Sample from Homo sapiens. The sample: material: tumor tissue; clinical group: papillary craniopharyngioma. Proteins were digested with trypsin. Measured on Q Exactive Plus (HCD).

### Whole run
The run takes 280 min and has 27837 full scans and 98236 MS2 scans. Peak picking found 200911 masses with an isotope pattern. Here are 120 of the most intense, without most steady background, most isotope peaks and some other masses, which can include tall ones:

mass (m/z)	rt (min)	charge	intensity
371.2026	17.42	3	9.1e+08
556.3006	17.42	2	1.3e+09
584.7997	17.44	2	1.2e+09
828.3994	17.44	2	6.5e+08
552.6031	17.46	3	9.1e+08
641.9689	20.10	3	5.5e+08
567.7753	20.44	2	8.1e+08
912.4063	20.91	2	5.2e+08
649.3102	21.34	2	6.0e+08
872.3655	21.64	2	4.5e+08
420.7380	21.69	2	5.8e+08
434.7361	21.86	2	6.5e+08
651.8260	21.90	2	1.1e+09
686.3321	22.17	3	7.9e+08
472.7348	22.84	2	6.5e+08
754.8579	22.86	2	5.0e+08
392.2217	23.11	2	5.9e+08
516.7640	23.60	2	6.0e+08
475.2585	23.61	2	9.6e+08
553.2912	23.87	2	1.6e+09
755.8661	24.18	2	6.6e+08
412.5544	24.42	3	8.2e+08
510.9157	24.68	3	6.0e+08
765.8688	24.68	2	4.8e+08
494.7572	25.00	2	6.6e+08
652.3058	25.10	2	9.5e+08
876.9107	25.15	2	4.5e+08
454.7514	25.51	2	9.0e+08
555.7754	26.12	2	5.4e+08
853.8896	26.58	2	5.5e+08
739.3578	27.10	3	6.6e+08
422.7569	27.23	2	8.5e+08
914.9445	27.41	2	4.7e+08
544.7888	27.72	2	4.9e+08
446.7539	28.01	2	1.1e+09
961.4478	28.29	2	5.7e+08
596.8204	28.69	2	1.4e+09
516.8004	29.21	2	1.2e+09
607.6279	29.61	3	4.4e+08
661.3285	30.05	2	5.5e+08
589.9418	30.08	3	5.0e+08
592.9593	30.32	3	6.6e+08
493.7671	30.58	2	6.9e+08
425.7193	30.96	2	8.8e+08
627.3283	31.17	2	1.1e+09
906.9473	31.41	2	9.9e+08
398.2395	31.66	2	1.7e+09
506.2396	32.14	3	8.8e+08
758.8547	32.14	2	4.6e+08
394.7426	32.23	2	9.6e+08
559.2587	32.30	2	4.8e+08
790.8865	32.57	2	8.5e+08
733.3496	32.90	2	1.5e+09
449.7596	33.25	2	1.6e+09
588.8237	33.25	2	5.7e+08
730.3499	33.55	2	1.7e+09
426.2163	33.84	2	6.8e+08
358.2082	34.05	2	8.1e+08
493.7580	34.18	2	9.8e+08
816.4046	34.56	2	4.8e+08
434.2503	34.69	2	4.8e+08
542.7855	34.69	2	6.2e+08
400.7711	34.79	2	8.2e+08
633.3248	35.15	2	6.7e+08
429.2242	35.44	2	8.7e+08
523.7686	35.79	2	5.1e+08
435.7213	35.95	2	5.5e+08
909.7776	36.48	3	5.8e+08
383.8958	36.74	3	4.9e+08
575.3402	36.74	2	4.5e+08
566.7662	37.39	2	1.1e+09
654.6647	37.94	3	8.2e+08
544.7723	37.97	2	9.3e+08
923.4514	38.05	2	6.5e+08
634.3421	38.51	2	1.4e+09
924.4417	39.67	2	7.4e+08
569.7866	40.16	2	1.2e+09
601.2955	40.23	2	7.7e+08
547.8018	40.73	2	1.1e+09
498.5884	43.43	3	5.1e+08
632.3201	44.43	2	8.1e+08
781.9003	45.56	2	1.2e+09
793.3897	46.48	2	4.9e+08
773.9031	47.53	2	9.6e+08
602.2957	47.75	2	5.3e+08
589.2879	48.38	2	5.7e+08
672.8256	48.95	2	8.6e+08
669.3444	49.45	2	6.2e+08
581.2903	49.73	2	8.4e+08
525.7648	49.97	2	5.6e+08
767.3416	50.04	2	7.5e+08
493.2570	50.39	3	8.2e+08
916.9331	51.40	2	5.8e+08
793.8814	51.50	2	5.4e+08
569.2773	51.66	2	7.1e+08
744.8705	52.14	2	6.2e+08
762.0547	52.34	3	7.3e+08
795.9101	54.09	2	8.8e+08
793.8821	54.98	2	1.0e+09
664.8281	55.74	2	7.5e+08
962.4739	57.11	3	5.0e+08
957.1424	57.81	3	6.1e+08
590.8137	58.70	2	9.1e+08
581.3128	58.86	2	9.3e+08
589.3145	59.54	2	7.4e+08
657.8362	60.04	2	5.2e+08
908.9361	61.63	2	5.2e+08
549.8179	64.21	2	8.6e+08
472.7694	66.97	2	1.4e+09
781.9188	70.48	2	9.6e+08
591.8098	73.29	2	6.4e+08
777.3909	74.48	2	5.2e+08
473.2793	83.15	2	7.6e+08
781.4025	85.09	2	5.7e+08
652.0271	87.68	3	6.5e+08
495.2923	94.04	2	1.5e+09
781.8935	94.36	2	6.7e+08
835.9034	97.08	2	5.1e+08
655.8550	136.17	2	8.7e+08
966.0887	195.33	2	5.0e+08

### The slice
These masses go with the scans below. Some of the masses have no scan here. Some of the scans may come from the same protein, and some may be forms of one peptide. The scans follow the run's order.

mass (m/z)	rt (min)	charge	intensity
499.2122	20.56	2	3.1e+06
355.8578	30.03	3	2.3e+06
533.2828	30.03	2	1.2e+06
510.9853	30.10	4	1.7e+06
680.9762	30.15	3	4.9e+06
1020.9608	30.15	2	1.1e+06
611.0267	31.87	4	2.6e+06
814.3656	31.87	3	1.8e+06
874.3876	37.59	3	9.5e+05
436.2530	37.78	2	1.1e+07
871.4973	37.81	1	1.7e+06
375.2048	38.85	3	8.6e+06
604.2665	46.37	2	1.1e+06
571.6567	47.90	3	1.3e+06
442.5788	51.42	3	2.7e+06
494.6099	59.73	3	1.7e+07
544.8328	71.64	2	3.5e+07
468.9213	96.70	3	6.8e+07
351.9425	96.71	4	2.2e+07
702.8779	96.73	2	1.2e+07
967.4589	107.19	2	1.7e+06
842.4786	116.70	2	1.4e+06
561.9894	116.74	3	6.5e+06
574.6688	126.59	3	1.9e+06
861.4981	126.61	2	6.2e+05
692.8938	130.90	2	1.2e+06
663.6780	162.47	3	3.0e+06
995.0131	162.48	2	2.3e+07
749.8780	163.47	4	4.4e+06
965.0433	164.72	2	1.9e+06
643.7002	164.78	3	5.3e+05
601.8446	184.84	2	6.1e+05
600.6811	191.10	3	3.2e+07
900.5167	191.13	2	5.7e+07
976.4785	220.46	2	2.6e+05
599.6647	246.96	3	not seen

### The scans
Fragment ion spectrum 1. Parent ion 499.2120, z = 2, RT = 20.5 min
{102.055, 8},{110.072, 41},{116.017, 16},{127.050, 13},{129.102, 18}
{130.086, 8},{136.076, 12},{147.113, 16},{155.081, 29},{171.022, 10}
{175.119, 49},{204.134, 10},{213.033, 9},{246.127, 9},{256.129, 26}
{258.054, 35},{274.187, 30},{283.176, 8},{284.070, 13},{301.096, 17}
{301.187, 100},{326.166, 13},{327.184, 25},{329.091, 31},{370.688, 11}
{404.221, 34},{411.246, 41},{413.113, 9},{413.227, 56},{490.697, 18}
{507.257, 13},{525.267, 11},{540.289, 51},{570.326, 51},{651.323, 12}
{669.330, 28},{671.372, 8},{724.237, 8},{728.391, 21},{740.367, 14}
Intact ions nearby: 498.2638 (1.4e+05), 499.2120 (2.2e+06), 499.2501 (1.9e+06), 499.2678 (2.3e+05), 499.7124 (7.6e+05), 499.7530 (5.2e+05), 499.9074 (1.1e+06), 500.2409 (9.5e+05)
ID: C(pyrocam)NAEEHVR
Conf.: 0.75
Matched peaks: y4 at 540.289, y1 at 175.119, imm(H) at 110.072, y3 at 411.246, b2 at 258.054, b3 at 329.091, y2 at 274.187, y5 at 669.330, precursor-NH3++ at 490.697, a3 at 301.096, a1 at 116.017, y6 at 740.367, y5-H2O++ at 326.166, y5-H2O at 651.323, y6++ at 370.688, b6 at 724.237, imm(E) at 102.055

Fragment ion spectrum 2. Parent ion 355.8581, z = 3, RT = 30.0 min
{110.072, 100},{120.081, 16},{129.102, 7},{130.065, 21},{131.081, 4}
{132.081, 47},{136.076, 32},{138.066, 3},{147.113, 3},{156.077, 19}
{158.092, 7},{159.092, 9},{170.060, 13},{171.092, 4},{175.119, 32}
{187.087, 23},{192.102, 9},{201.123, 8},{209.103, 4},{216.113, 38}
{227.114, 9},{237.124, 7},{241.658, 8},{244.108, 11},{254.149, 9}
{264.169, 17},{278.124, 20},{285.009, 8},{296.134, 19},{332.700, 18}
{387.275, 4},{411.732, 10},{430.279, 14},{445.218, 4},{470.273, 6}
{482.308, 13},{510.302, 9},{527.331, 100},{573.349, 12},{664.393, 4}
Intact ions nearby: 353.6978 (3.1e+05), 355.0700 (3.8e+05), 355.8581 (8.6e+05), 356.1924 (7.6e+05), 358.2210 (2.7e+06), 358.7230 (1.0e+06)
ID: GWSAHPGVVR
Conf.: 0.99
Matched peaks: imm(H) at 110.072, y5 at 527.331, a2 at 216.113, y1 at 175.119, internal SAH-H2O at 278.124, internal SAH at 296.134, y6++ at 332.700, y5++ at 264.169, y4 at 430.279, b2 at 244.108, y8++ at 411.732, imm(W) at 159.092, internal PGV at 254.149, y5-NH3 at 510.302, y1-NH3 at 158.092, internal AH at 209.103, y6 at 664.393

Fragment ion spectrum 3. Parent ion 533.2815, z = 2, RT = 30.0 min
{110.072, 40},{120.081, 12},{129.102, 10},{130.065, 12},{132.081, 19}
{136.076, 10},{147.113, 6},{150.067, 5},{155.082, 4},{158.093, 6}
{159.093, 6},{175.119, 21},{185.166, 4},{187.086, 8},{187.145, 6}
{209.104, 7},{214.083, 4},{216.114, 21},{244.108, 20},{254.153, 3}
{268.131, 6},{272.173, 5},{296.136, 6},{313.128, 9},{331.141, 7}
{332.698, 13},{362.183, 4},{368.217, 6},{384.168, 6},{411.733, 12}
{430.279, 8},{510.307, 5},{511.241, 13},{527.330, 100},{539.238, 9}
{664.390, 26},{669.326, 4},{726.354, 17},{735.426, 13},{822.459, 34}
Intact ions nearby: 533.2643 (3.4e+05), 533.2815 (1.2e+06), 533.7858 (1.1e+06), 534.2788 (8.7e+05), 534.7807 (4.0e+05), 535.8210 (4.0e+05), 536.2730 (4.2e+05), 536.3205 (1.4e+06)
The same neutral mass as scan 2, in a different charge state and at about the same time. The peaks in common include scan 2's b2, y1, y4, y5, y6, y6++ and y8++.
ID: GWSAHPGVVR
Conf.: 0.99
Matched peaks: y5 at 527.330, imm(H) at 110.072, y8 at 822.459, y6 at 664.390, y1 at 175.119, a2 at 216.114, b2 at 244.108, y6++ at 332.698, a5 at 511.241, y7 at 735.426, y8++ at 411.733, b3-H2O at 313.128, b5 at 539.238, y4 at 430.279, internal AH at 209.104, b3 at 331.141, b4-H2O at 384.168, internal SAH at 296.136, imm(W) at 159.093, y1-NH3 at 158.093, y7++ at 368.217, y5-NH3 at 510.307, internal PG at 155.082

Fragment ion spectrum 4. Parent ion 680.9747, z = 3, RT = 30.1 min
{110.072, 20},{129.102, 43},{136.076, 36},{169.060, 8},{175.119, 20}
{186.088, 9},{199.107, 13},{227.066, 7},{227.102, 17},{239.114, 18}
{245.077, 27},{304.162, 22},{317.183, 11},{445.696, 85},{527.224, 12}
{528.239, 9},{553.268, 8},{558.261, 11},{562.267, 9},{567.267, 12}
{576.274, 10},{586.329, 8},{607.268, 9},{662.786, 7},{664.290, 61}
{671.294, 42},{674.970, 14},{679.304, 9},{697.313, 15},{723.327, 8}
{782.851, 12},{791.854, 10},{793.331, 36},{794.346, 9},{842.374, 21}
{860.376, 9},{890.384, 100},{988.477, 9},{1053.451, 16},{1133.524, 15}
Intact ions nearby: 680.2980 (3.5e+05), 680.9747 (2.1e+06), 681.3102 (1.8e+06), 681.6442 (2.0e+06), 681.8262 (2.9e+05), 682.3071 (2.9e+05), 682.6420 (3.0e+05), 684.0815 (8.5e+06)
ID: EDITHTYKYPEGSSEER
Conf.: 0.99
Matched peaks: y8 at 890.384, y8++ at 445.696, y6 at 664.290, y7 at 793.331, imm(Y) at 136.076, b2 at 245.077, y2 at 304.162, y14++ at 842.374, imm(H) at 110.072, y1 at 175.119, internal TH at 239.114, internal PE at 227.102, y9 at 1053.451, b6 at 697.313, b9-H2O at 1133.524, precursor-H2O+++ at 674.970, internal PE-CO at 199.107, b9-H2O++ at 567.267, y9++ at 527.224, y13-H2O++ at 782.851, y13++ at 791.854, b9++ at 576.274, b8 at 988.477, b6-H2O at 679.304, b7 at 860.376, y5 at 607.268, y12++ at 723.327, b2-H2O at 227.066

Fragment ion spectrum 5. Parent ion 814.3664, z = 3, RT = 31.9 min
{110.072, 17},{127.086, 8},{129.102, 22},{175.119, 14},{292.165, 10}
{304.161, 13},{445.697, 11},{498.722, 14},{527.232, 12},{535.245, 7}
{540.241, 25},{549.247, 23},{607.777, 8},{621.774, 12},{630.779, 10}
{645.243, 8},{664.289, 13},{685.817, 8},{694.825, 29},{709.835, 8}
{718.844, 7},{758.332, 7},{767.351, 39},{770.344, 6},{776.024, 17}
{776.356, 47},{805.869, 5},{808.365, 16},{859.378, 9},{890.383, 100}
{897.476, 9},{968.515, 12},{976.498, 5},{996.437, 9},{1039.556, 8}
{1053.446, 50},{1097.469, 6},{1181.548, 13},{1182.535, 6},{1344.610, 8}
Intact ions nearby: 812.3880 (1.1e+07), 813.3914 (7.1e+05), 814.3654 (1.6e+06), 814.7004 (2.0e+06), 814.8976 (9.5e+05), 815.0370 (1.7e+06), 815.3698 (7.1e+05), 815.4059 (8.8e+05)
Compared with scan 4, the neutral mass is about 400.18 Da heavier. Shared peaks include that scan's y1, y2, y6, y8, y8++, y9 and y9++. Moved by the same mass, divided by the ion's charge: scan 4's b2 to 645.243 (b5 here), b9++ to 776.356 (b12++ here).
ID: DEREDITHTYKYPEGSSEER
Conf.: 0.99
Matched peaks: y8 at 890.383, y9 at 1053.446, b12++ at 776.356, b12-H2O++ at 767.351, b11++ at 694.825, b9-H2O++ at 540.241, b9++ at 549.247, imm(H) at 110.072, y19+++ at 776.024, precursor-H2O+++ at 808.365, y1 at 175.119, b8++ at 498.722, y10 at 1181.548, y2 at 304.161, y6 at 664.289, b10-H2O++ at 621.774, y9++ at 527.232, y8++ at 445.697, b10++ at 630.779, internal YK at 292.165, b8 at 996.437, b7 at 859.378, b5 at 645.243, y11 at 1344.610, b11-H2O++ at 685.817, b6 at 758.332

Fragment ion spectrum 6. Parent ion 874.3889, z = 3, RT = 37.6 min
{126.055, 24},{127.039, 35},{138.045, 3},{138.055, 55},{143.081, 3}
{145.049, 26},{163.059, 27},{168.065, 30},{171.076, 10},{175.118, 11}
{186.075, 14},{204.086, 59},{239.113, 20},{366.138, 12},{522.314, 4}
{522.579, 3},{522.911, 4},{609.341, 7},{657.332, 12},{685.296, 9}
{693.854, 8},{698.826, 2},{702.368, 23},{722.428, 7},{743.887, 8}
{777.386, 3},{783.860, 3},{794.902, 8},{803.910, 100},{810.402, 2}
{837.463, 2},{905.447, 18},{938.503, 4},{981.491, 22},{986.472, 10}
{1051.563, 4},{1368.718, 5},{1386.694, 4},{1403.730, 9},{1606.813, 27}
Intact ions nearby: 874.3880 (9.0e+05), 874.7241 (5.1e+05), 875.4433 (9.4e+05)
ID: THN(HexNAc2Hex5)LTDLSPHLR at M+1
Conf.: 0.90
Matched peaks: Y1++ at 803.910, HexNAc oxonium at 204.086, HexNAc fragment oxonium at 138.055, HexNAc-2H2O oxonium at 168.065, Y1 at 1606.813, Y0++ at 702.368, b2 at 239.113, Y2++ at 905.447, HexNAc-H2O oxonium at 186.075, HexHexNAc oxonium at 366.138, y1 at 175.118, Y3++ at 986.472, Y0 at 1403.730, y6 at 722.428, y5 at 609.341, y4 at 522.314, y8 at 938.503, b7-H2O at 777.386, y7 at 837.463

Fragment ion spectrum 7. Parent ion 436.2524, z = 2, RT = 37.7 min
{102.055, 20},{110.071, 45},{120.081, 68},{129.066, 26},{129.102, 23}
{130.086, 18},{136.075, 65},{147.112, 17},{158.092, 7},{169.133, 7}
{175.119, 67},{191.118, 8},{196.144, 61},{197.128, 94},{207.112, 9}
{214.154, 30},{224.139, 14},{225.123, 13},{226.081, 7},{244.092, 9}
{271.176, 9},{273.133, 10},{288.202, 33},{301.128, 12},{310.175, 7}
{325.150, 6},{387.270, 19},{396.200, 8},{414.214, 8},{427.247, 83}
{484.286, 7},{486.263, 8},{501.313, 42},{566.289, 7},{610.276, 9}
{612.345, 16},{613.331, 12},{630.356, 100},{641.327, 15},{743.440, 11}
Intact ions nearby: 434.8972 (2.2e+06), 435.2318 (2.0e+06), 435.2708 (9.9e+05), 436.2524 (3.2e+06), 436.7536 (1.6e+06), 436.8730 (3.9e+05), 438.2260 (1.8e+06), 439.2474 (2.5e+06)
ID: QIENVLR
Conf.: 0.99
Matched peaks: y5 at 630.356, precursor-H2O++ at 427.247, y1 at 175.119, y4 at 501.313, y2 at 288.202, a2 at 214.154, imm(E) at 102.055, y3 at 387.270, y5-H2O at 612.345, b2-H2O at 224.139, b2-NH3 at 225.123, y5-NH3 at 613.331, y6 at 743.440, y2-NH3 at 271.176, internal EN at 244.092, y1-NH3 at 158.092, b5-H2O at 566.289, internal EN-H2O at 226.081, y4-NH3 at 484.286

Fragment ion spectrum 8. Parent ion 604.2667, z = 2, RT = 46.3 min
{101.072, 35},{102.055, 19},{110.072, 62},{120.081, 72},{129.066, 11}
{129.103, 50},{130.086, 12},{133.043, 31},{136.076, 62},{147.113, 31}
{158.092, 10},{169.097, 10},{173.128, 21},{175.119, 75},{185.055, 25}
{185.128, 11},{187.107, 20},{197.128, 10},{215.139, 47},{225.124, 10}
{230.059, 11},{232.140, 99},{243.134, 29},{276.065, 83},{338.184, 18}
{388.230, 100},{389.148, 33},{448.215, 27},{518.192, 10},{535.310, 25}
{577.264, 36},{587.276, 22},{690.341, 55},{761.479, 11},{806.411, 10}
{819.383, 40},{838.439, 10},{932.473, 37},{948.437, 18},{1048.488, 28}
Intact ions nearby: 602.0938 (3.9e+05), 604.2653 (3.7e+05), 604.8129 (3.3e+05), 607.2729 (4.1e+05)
ID: C(cam)DLELETN(deam)GR
Conf.: 0.99
Matched peaks: y2 at 232.140, b2 at 276.065, y1 at 175.119, y6 at 690.341, internal LE-CO at 215.139, y7 at 819.383, y8 at 932.473, b3 at 389.148, a1 at 133.043, internal LE at 243.134, y4 at 448.215, imm(E) at 102.055, b4 at 518.192, y1-NH3 at 158.092, internal LE-H2O at 225.124

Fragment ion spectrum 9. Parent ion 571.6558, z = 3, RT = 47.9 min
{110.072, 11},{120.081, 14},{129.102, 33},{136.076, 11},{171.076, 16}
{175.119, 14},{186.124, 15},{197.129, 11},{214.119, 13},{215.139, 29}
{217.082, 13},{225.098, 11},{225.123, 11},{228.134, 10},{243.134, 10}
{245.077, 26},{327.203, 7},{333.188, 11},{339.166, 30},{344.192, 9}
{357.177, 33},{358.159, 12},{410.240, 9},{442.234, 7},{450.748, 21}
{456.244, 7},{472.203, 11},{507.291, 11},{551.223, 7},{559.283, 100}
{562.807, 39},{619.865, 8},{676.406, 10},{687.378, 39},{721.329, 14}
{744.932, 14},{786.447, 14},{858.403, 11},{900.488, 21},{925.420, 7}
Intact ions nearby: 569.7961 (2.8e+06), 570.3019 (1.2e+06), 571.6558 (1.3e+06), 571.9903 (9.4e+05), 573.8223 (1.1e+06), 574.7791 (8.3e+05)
ID: SHHLLGLEAVDRPLR
Conf.: 0.90
Matched peaks: y13++ at 744.932, y1 at 175.119, imm(H) at 110.072, b2 at 225.098, y12++ at 676.406, y11++ at 619.865

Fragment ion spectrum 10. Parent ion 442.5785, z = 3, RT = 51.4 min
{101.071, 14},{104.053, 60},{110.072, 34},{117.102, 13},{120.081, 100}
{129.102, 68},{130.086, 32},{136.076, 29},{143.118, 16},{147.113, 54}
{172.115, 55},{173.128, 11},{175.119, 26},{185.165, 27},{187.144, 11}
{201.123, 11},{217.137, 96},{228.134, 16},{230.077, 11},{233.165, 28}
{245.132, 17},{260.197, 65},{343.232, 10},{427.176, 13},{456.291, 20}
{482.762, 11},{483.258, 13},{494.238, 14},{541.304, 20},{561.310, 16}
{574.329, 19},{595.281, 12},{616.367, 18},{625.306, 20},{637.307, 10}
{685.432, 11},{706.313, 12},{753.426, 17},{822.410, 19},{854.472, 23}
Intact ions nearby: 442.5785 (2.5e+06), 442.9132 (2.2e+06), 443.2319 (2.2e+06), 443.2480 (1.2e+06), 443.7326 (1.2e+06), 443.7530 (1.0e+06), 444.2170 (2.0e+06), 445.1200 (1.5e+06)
ID: MLVQTHLQDLK
Conf.: 0.99
Matched peaks: a2 at 217.137, y1-H2O at 129.102, y2 at 260.197, imm(M) at 104.053, y1 at 147.113, imm(H) at 110.072, y1-NH3 at 130.086, y7 at 854.472, y9++ at 541.304, y5 at 616.367, y6 at 753.426, b2 at 245.132, internal VQ at 228.134, internal HLQD at 494.238, imm(Q) at 101.071, y8-NH3++ at 483.258, y8-H2O++ at 482.762

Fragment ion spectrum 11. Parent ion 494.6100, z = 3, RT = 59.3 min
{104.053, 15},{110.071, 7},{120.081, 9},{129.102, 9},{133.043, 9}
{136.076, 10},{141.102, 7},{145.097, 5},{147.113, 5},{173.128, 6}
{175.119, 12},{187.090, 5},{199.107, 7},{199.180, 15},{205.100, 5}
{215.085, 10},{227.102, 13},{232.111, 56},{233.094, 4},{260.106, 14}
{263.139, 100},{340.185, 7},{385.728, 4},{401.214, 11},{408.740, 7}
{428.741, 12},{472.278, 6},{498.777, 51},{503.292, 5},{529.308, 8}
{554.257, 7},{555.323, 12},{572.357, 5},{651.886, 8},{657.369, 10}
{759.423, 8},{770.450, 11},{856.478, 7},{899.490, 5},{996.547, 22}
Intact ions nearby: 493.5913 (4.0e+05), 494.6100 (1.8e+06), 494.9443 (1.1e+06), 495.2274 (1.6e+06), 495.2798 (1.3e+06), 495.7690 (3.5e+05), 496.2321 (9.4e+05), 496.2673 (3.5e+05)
ID: SDVAIVKEGWLHK
Conf.: 0.90
Matched peaks: y8++ at 498.777, y8 at 996.547, y9++ at 555.323, y1-H2O at 129.102, imm(H) at 110.071, b9 at 899.490, y1 at 147.113

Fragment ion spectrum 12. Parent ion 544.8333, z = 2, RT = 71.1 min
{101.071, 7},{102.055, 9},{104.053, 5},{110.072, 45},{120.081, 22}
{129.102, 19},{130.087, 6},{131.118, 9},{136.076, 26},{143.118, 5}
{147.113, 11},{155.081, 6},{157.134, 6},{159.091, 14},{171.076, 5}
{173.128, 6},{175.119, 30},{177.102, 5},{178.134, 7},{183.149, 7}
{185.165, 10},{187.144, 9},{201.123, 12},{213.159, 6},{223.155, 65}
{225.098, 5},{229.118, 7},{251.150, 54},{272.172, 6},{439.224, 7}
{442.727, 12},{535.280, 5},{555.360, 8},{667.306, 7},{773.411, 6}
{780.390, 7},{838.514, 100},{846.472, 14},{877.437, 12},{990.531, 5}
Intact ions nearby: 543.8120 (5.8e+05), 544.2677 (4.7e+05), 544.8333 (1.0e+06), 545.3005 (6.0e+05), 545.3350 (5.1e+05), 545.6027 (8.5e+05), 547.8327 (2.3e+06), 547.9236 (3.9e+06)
ID: HLPSVPGLLR
Conf.: 0.90
Matched peaks: y8 at 838.514, a2 at 223.155, b2 at 251.150, imm(H) at 110.072, y1 at 175.119, y5 at 555.360, internal PG at 155.081

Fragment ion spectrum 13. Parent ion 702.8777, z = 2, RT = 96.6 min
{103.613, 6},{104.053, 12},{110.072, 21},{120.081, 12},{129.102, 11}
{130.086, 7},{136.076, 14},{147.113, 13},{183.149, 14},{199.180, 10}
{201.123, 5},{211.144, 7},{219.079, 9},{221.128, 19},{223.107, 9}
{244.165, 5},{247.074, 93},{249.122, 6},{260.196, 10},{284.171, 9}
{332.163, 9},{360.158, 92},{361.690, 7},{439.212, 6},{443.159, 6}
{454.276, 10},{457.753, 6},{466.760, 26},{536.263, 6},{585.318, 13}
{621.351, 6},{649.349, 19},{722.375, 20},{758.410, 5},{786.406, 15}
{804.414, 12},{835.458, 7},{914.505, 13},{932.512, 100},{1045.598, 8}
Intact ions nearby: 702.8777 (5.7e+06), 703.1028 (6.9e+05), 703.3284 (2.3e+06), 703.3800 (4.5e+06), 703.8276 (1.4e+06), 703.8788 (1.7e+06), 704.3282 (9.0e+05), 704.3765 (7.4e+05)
ID: MDLLPLHMGLHK
Conf.: 0.99
Matched peaks: y8 at 932.512, b2 at 247.074, b3 at 360.158, y8++ at 466.760, imm(H) at 110.072, y6 at 722.375, internal PLHMGL at 649.349, internal LP-CO at 183.149, y5 at 585.318, y1 at 147.113, imm(M) at 104.053, y1-H2O at 129.102, y4 at 454.276, y2 at 284.171, a2 at 219.079, a3 at 332.163, y9 at 1045.598, y7 at 835.458, internal LP at 211.144, y6++ at 361.690, y1-NH3 at 130.086, internal LHMG at 439.212, internal PLHMG at 536.263

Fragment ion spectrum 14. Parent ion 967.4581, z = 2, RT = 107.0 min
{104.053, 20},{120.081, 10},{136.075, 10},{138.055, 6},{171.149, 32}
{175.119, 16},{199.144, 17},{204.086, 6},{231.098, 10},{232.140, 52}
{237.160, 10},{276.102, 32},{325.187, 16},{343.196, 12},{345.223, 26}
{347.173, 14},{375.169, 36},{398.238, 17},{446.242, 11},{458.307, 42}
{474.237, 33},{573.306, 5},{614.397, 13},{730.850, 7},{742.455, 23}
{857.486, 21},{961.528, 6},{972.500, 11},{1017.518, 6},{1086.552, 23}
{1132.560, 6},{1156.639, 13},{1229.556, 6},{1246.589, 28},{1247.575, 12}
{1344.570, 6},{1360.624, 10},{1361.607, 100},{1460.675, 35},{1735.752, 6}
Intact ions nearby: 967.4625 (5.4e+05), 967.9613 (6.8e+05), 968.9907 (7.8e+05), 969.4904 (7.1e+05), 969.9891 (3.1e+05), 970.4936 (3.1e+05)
ID: VVSGMVN(deam)C(cam)NDDQGVLLGR
Conf.: 0.99
Matched peaks: y12 at 1361.607, y2 at 232.140, y4 at 458.307, internal VSGM at 375.169, y13 at 1460.675, b5 at 474.237, a2 at 171.149, internal SGM at 276.102, y11 at 1246.589, y3 at 345.223, y7 at 742.455, y10 at 1086.552, y8 at 857.486, imm(M) at 104.053, internal QGVL at 398.238, b2 at 199.144, y1 at 175.119, b4-H2O at 325.187, y6 at 614.397, b4 at 343.196, y9 at 972.500, a5 at 446.242, y11-NH3 at 1229.556, y12-NH3 at 1344.570, b6 at 573.306

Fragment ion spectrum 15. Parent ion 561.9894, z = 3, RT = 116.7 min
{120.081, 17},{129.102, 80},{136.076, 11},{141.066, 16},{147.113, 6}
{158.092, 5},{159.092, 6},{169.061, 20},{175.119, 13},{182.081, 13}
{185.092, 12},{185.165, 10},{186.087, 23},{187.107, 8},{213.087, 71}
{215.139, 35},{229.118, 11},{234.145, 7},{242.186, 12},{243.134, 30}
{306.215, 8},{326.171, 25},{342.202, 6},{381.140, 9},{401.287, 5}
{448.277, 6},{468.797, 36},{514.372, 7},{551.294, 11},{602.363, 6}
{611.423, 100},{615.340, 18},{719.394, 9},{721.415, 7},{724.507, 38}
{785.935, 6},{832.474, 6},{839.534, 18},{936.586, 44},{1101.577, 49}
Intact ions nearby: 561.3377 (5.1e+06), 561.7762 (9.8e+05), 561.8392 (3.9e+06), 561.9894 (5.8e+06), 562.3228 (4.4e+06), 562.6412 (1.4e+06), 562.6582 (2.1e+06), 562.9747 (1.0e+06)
ID: IEVIKPGDLGVDLTSK
Conf.: 0.99
Matched peaks: y1-H2O at 129.102, y11 at 1101.577, a2 at 215.139, b2 at 243.134, y12++ at 615.340, y11++ at 551.294, y7 at 719.394, y14++ at 721.415, y2 at 234.145, y15++ at 785.935, y8 at 832.474, b3 at 342.202, y4 at 448.277, y1 at 147.113
Likely co-fragmented peptide: ANPDLPILIR, charge 2, m/z 561.34; its peaks: y1 at 175.119, b2 at 186.087, y3 at 401.287, y4 at 514.372, y5 at 611.423, y6 at 724.507, y7 at 839.534, y8 at 936.586

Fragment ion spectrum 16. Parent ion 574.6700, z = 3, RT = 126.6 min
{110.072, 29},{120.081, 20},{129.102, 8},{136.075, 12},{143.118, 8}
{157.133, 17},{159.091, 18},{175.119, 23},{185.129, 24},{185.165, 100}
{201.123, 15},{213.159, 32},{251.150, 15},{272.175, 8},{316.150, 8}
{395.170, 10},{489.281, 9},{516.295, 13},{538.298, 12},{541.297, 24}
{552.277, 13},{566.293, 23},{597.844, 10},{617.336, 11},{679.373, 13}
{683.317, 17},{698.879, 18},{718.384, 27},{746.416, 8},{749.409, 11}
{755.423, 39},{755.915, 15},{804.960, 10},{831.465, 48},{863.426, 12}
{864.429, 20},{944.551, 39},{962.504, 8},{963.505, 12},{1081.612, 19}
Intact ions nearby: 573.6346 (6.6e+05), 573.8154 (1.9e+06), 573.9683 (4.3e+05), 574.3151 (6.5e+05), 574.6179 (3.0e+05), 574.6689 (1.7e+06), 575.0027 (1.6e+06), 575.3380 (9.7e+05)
ID: LVLSDLHLLTQSQVR
Conf.: 0.99
Matched peaks: a2 at 185.165, y7 at 831.465, y8 at 944.551, y13++ at 755.423, b2 at 213.159, imm(H) at 110.072, y6 at 718.384, y1 at 175.119, y9 at 1081.612, y12++ at 698.879, internal LS at 201.123, internal LH at 251.150, y5 at 617.336, y14++ at 804.960, y4 at 489.281, internal LSD at 316.150, y13-H2O++ at 746.416

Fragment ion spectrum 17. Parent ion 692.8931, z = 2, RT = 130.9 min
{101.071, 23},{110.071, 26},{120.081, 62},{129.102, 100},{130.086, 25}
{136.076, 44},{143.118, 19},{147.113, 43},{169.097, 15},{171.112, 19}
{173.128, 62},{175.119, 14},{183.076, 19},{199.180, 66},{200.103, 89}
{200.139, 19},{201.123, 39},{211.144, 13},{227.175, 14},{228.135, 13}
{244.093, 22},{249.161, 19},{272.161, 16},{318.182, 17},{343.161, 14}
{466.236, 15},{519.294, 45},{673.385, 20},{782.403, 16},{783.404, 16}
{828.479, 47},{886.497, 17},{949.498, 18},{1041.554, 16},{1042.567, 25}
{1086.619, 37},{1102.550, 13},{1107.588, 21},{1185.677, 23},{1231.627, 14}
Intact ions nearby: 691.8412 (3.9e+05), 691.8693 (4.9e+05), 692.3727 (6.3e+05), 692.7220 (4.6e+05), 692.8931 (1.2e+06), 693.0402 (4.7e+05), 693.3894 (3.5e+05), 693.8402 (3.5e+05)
ID: AQVSLNVLNDLAK
Conf.: 0.90
Matched peaks: y1-H2O at 129.102, b2 at 200.103, y1 at 147.113, y2-NH3 at 201.123, y10 at 1086.619, y1-NH3 at 130.086, y11 at 1185.677, imm(Q) at 101.071, y6 at 673.385, b2-NH3 at 183.076, y2-H2O at 200.139, y8 at 886.497, internal LND at 343.161

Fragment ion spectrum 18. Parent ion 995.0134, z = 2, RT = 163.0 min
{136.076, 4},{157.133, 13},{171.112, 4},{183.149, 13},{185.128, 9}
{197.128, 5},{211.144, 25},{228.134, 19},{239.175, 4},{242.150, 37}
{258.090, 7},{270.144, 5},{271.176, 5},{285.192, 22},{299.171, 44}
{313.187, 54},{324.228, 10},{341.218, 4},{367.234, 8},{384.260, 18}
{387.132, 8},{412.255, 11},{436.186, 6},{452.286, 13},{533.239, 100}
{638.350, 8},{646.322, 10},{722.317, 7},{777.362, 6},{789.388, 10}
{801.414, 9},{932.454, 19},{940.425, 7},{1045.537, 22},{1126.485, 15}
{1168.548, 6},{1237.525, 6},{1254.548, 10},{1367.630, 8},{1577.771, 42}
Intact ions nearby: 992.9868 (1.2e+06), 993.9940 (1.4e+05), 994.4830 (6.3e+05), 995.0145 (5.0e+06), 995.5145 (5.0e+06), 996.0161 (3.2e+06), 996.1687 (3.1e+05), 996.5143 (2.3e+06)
ID: AIGAVPLIQGEYMIPC(cam)EK
Conf.: 0.99
Matched peaks: y4 at 533.239, b4 at 313.187, internal IQG at 299.171, y13 at 1577.771, b3 at 242.150, internal PL at 211.144, a4 at 285.192, internal GAV at 228.134, a5 at 384.260, y9 at 1126.485, a2 at 157.133, internal PL-CO at 183.149, internal PLIQ at 452.286, b5 at 412.255, y10 at 1254.548, y13++ at 789.388, y5 at 646.322, internal PLI at 324.228, b2 at 185.128, internal PLIQGE at 638.350, y11 at 1367.630, internal PC(cam)E at 387.132, internal PC(cam) at 258.090, y7 at 940.425, y3 at 436.186, y10-NH3 at 1237.525, y6 at 777.362, internal VP at 197.128, internal IGAV at 341.218, imm(Y) at 136.076, internal IG at 171.112

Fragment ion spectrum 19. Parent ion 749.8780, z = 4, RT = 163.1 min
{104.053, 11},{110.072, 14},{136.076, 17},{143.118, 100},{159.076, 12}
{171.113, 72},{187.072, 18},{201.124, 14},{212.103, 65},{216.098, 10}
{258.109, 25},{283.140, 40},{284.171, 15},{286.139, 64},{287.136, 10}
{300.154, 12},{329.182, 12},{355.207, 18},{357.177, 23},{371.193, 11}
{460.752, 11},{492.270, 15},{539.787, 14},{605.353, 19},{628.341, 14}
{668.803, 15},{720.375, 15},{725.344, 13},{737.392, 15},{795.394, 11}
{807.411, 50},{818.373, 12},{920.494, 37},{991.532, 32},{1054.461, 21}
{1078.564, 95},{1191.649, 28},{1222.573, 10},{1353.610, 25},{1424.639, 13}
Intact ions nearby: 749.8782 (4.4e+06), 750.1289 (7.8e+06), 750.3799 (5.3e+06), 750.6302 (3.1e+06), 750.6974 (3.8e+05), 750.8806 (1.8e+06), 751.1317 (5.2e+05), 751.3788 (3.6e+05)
ID: VADALTNAVAHVDDMPNALSALSDLHAHK
Conf.: 0.99
Matched peaks: a2 at 143.118, y10 at 1078.564, b2 at 171.113, internal PN at 212.103, b3 at 286.139, y7 at 807.411, internal PNA at 283.140, y8 at 920.494, y9 at 991.532, y11 at 1191.649, internal ADA at 258.109, b4 at 357.177, y5 at 605.353, internal AD at 187.072, y3 at 355.207, y6 at 720.375, y14++ at 737.392, y2 at 284.171, y4 at 492.270, internal LS at 201.124, imm(H) at 110.072, y10++ at 539.787, a4 at 329.182, internal SA at 159.076, internal DAL at 300.154, imm(M) at 104.053, internal ADAL at 371.193, y8++ at 460.752, internal TNA at 287.136, internal TN at 216.098

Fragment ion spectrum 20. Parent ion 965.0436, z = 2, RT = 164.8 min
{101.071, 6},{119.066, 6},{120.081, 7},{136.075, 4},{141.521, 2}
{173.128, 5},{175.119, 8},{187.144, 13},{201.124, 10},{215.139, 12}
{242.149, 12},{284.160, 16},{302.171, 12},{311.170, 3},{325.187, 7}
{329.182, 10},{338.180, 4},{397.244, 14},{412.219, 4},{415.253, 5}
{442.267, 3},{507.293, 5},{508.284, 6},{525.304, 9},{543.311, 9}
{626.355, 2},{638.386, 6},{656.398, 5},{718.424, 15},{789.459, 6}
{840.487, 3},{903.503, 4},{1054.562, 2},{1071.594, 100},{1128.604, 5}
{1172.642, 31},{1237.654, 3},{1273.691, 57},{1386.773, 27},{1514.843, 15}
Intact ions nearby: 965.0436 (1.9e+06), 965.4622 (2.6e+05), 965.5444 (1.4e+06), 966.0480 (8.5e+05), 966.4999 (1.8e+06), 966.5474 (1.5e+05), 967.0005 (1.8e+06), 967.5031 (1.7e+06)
ID: TLSLQLTTPANAPIGLYR
Conf.: 0.99
Matched peaks: y10 at 1071.594, y12 at 1273.691, y11 at 1172.642, y13 at 1386.773, b3-H2O at 284.160, y14 at 1514.843, y6 at 718.424, b4-H2O at 397.244, a2 at 187.144, b2 at 215.139, internal LQ at 242.149, b3 at 302.171, internal LS at 201.124, internal SLQ at 329.182, b5-H2O at 525.304, b5 at 543.311, y1 at 175.119, imm(Q) at 101.071, y7 at 789.459, b6-H2O at 638.386, y4 at 508.284, internal LS-CO at 173.128, b4 at 415.253, b6 at 656.398, y2 at 338.180, y8 at 903.503, imm(Y) at 136.075, internal LSLQ at 442.267, internal SLQ-H2O at 311.170, b8-H2O at 840.487, y10-NH3 at 1054.562

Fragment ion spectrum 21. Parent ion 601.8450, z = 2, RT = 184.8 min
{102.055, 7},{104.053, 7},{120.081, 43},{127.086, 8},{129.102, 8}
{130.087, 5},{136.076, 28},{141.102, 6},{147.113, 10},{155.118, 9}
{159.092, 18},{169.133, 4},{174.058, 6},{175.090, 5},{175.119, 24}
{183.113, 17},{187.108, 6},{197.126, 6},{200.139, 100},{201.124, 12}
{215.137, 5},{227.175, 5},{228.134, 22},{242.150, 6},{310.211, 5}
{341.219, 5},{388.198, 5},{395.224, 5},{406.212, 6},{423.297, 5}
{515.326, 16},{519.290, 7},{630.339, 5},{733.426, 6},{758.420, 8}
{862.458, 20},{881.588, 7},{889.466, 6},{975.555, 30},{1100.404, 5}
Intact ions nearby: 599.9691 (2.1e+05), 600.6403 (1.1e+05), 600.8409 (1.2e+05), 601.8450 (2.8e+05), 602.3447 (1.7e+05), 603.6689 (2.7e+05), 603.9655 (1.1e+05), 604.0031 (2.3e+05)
ID: NILETLLQMK
Conf.: 0.99
Matched peaks: a2 at 200.139, y8 at 975.555, b2 at 228.134, y1 at 147.113, y1-H2O at 129.102, imm(M) at 104.053, imm(E) at 102.055, y4 at 519.290, y6 at 733.426, y3 at 406.212, internal LQ at 242.150, internal IL at 227.175, internal TL at 215.137, y1-NH3 at 130.087, b3 at 341.219, y3-H2O at 388.198

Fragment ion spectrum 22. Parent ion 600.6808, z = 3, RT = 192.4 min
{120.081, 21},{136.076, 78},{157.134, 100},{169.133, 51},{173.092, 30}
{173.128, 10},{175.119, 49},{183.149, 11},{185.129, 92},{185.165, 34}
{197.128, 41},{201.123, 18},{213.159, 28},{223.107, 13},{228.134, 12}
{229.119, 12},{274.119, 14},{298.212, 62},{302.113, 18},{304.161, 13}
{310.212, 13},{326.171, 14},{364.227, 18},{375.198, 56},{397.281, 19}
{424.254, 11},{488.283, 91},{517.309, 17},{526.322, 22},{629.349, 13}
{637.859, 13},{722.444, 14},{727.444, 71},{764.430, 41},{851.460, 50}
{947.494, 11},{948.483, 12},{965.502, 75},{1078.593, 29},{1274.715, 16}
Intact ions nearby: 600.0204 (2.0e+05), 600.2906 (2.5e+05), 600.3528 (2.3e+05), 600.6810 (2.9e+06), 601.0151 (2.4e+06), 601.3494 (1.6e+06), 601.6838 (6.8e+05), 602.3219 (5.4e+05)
ID: ALLVEPVINSYLLAER
Conf.: 0.99
Matched peaks: a2 at 157.134, b2 at 185.129, y4 at 488.283, imm(Y) at 136.076, y8 at 965.502, b3 at 298.212, y3 at 375.198, internal PV-CO at 169.133, y7 at 851.460, y1 at 175.119, internal PV at 197.128, y6 at 764.430, internal LV-CO at 185.165, y9 at 1078.593, internal LV at 213.159, b5 at 526.322, b4 at 397.281, internal VE-CO at 201.123, y11 at 1274.715, internal VEP at 326.171, b7 at 722.444, y11-NH3++ at 629.349, y2 at 304.161, internal PVI at 310.212, y11++ at 637.859, y8-NH3 at 948.483, internal VE at 229.119, internal IN at 228.134, internal PVIN at 424.254, y8-H2O at 947.494

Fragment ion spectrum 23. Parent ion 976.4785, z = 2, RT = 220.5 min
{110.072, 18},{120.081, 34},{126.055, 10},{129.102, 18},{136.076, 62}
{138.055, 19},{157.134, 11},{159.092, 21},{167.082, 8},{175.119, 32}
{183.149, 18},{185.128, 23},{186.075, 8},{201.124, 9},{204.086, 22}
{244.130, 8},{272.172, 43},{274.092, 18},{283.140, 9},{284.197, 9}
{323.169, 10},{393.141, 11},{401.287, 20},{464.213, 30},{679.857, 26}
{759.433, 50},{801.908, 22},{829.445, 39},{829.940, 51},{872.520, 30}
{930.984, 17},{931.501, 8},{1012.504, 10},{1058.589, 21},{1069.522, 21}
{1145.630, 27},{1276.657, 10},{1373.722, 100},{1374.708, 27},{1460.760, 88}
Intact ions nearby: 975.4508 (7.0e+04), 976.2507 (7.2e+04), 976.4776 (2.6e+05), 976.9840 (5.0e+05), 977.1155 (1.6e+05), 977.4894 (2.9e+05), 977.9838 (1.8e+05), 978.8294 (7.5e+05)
ID: YGDGVSPMSWIGSVDILR
Conf.: 0.99
Matched peaks: y12 at 1373.722, y13 at 1460.760, imm(Y) at 136.076, y7 at 759.433, y1 at 175.119, y8 at 872.520, y10 at 1145.630, imm(W) at 159.092, y9 at 1058.589, y3 at 401.287, b4 at 393.141, y11 at 1276.657, internal GVS at 244.130

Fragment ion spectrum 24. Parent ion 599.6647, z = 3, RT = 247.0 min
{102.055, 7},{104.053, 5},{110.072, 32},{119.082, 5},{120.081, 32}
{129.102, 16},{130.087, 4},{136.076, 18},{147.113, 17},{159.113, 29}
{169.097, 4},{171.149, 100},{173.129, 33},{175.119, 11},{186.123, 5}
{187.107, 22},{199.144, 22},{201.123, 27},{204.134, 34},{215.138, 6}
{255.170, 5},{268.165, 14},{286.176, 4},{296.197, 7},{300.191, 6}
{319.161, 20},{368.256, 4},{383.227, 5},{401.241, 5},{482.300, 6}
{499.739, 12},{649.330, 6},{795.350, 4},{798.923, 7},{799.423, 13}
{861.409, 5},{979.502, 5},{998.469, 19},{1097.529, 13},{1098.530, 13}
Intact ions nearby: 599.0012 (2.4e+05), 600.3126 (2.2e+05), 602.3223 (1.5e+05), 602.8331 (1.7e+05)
ID: LSVISVEDPPQ(deam)RTAGVK
Conf.: 0.55
Lower-ranked matches: LSVISVEDPPQR(cit)TAGVK, probability 0.10
Too few site-determining ions to place the modification firmly.
Matched peaks, taking the likeliest candidate: a2 at 173.129, b2 at 201.123, y1 at 147.113, y1-H2O at 129.102, imm(E) at 102.055, b5-H2O at 482.300, b3 at 300.191, y3-NH3 at 286.176, y1-NH3 at 130.087

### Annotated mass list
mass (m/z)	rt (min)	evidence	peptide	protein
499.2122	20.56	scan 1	C(pyrocam)NAEEHVR (uncertain)	LAMP1, if the peptide is right
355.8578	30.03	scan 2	GWSAHPGVVR	ALDH16A1
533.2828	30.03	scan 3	GWSAHPGVVR	ALDH16A1
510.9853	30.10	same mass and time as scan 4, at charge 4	EDITHTYKYPEGSSEER	TGM2
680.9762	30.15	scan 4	EDITHTYKYPEGSSEER	TGM2
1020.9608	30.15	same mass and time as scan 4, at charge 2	EDITHTYKYPEGSSEER	TGM2
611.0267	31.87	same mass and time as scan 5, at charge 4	DEREDITHTYKYPEGSSEER	TGM2
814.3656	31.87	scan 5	DEREDITHTYKYPEGSSEER	TGM2
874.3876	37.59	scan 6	THN(HexNAc2Hex5)LTDLSPHLR at M+1	L1CAM
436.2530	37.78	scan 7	QIENVLR	EIF2S2
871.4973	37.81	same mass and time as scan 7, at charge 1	QIENVLR	EIF2S2
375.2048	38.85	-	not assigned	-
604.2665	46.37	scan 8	C(cam)DLELETN(deam)GR	TGM2
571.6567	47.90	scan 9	SHHLLGLEAVDRPLR	TBC1D2
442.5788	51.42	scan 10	MLVQTHLQDLK	SEPTIN1
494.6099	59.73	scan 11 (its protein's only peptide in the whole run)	SDVAIVKEGWLHK	AKT1 (rests on one peptide)
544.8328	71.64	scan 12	HLPSVPGLLR	MAOB
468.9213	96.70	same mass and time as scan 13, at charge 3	MDLLPLHMGLHK	TGM2
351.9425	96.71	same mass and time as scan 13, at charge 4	MDLLPLHMGLHK	TGM2
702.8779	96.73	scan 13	MDLLPLHMGLHK	TGM2
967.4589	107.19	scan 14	VVSGMVN(deam)C(cam)NDDQGVLLGR	TGM2
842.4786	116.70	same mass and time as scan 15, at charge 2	IEVIKPGDLGVDLTSK	ETFB
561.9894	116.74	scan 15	IEVIKPGDLGVDLTSK	ETFB
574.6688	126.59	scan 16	LVLSDLHLLTQSQVR	L1CAM
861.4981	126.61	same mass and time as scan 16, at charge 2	LVLSDLHLLTQSQVR	L1CAM
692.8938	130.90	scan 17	AQVSLNVLNDLAK	UTRN
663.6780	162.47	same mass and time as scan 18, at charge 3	AIGAVPLIQGEYMIPC(cam)EK	CTSD
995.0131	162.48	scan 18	AIGAVPLIQGEYMIPC(cam)EK	CTSD
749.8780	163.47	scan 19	VADALTNAVAHVDDMPNALSALSDLHAHK	HBA1 (or a close relative)
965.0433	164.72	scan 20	TLSLQLTTPANAPIGLYR	TGM2
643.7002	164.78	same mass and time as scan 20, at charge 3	TLSLQLTTPANAPIGLYR	TGM2
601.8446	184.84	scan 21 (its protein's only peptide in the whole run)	NILETLLQMK	MRPS35 (rests on one peptide)
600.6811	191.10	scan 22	ALLVEPVINSYLLAER	TGM2
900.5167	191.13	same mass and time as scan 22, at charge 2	ALLVEPVINSYLLAER	TGM2
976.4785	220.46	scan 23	YGDGVSPMSWIGSVDILR	TGM2
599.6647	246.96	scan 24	LSVISVEDPPQ(deam)RTAGVK (uncertain)	ETFB, if the peptide is right

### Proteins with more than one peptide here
- Scans 4, 5, 8, 13, 14, 20, 22 and 23: 8 peptides of Protein-glutamine gamma-glutamyltransferase 2 (TGM2, P21980). These scans cover residues 10-19, 99-116, 223-240, 245-262, 434-453, 565-580 and 652-663 of its 687 residues.
- Scans 6 and 16: 2 peptides of Neural cell adhesion molecule L1 (L1CAM, P32004). These scans cover residues 618-632 and 977-988 of its 1257 residues.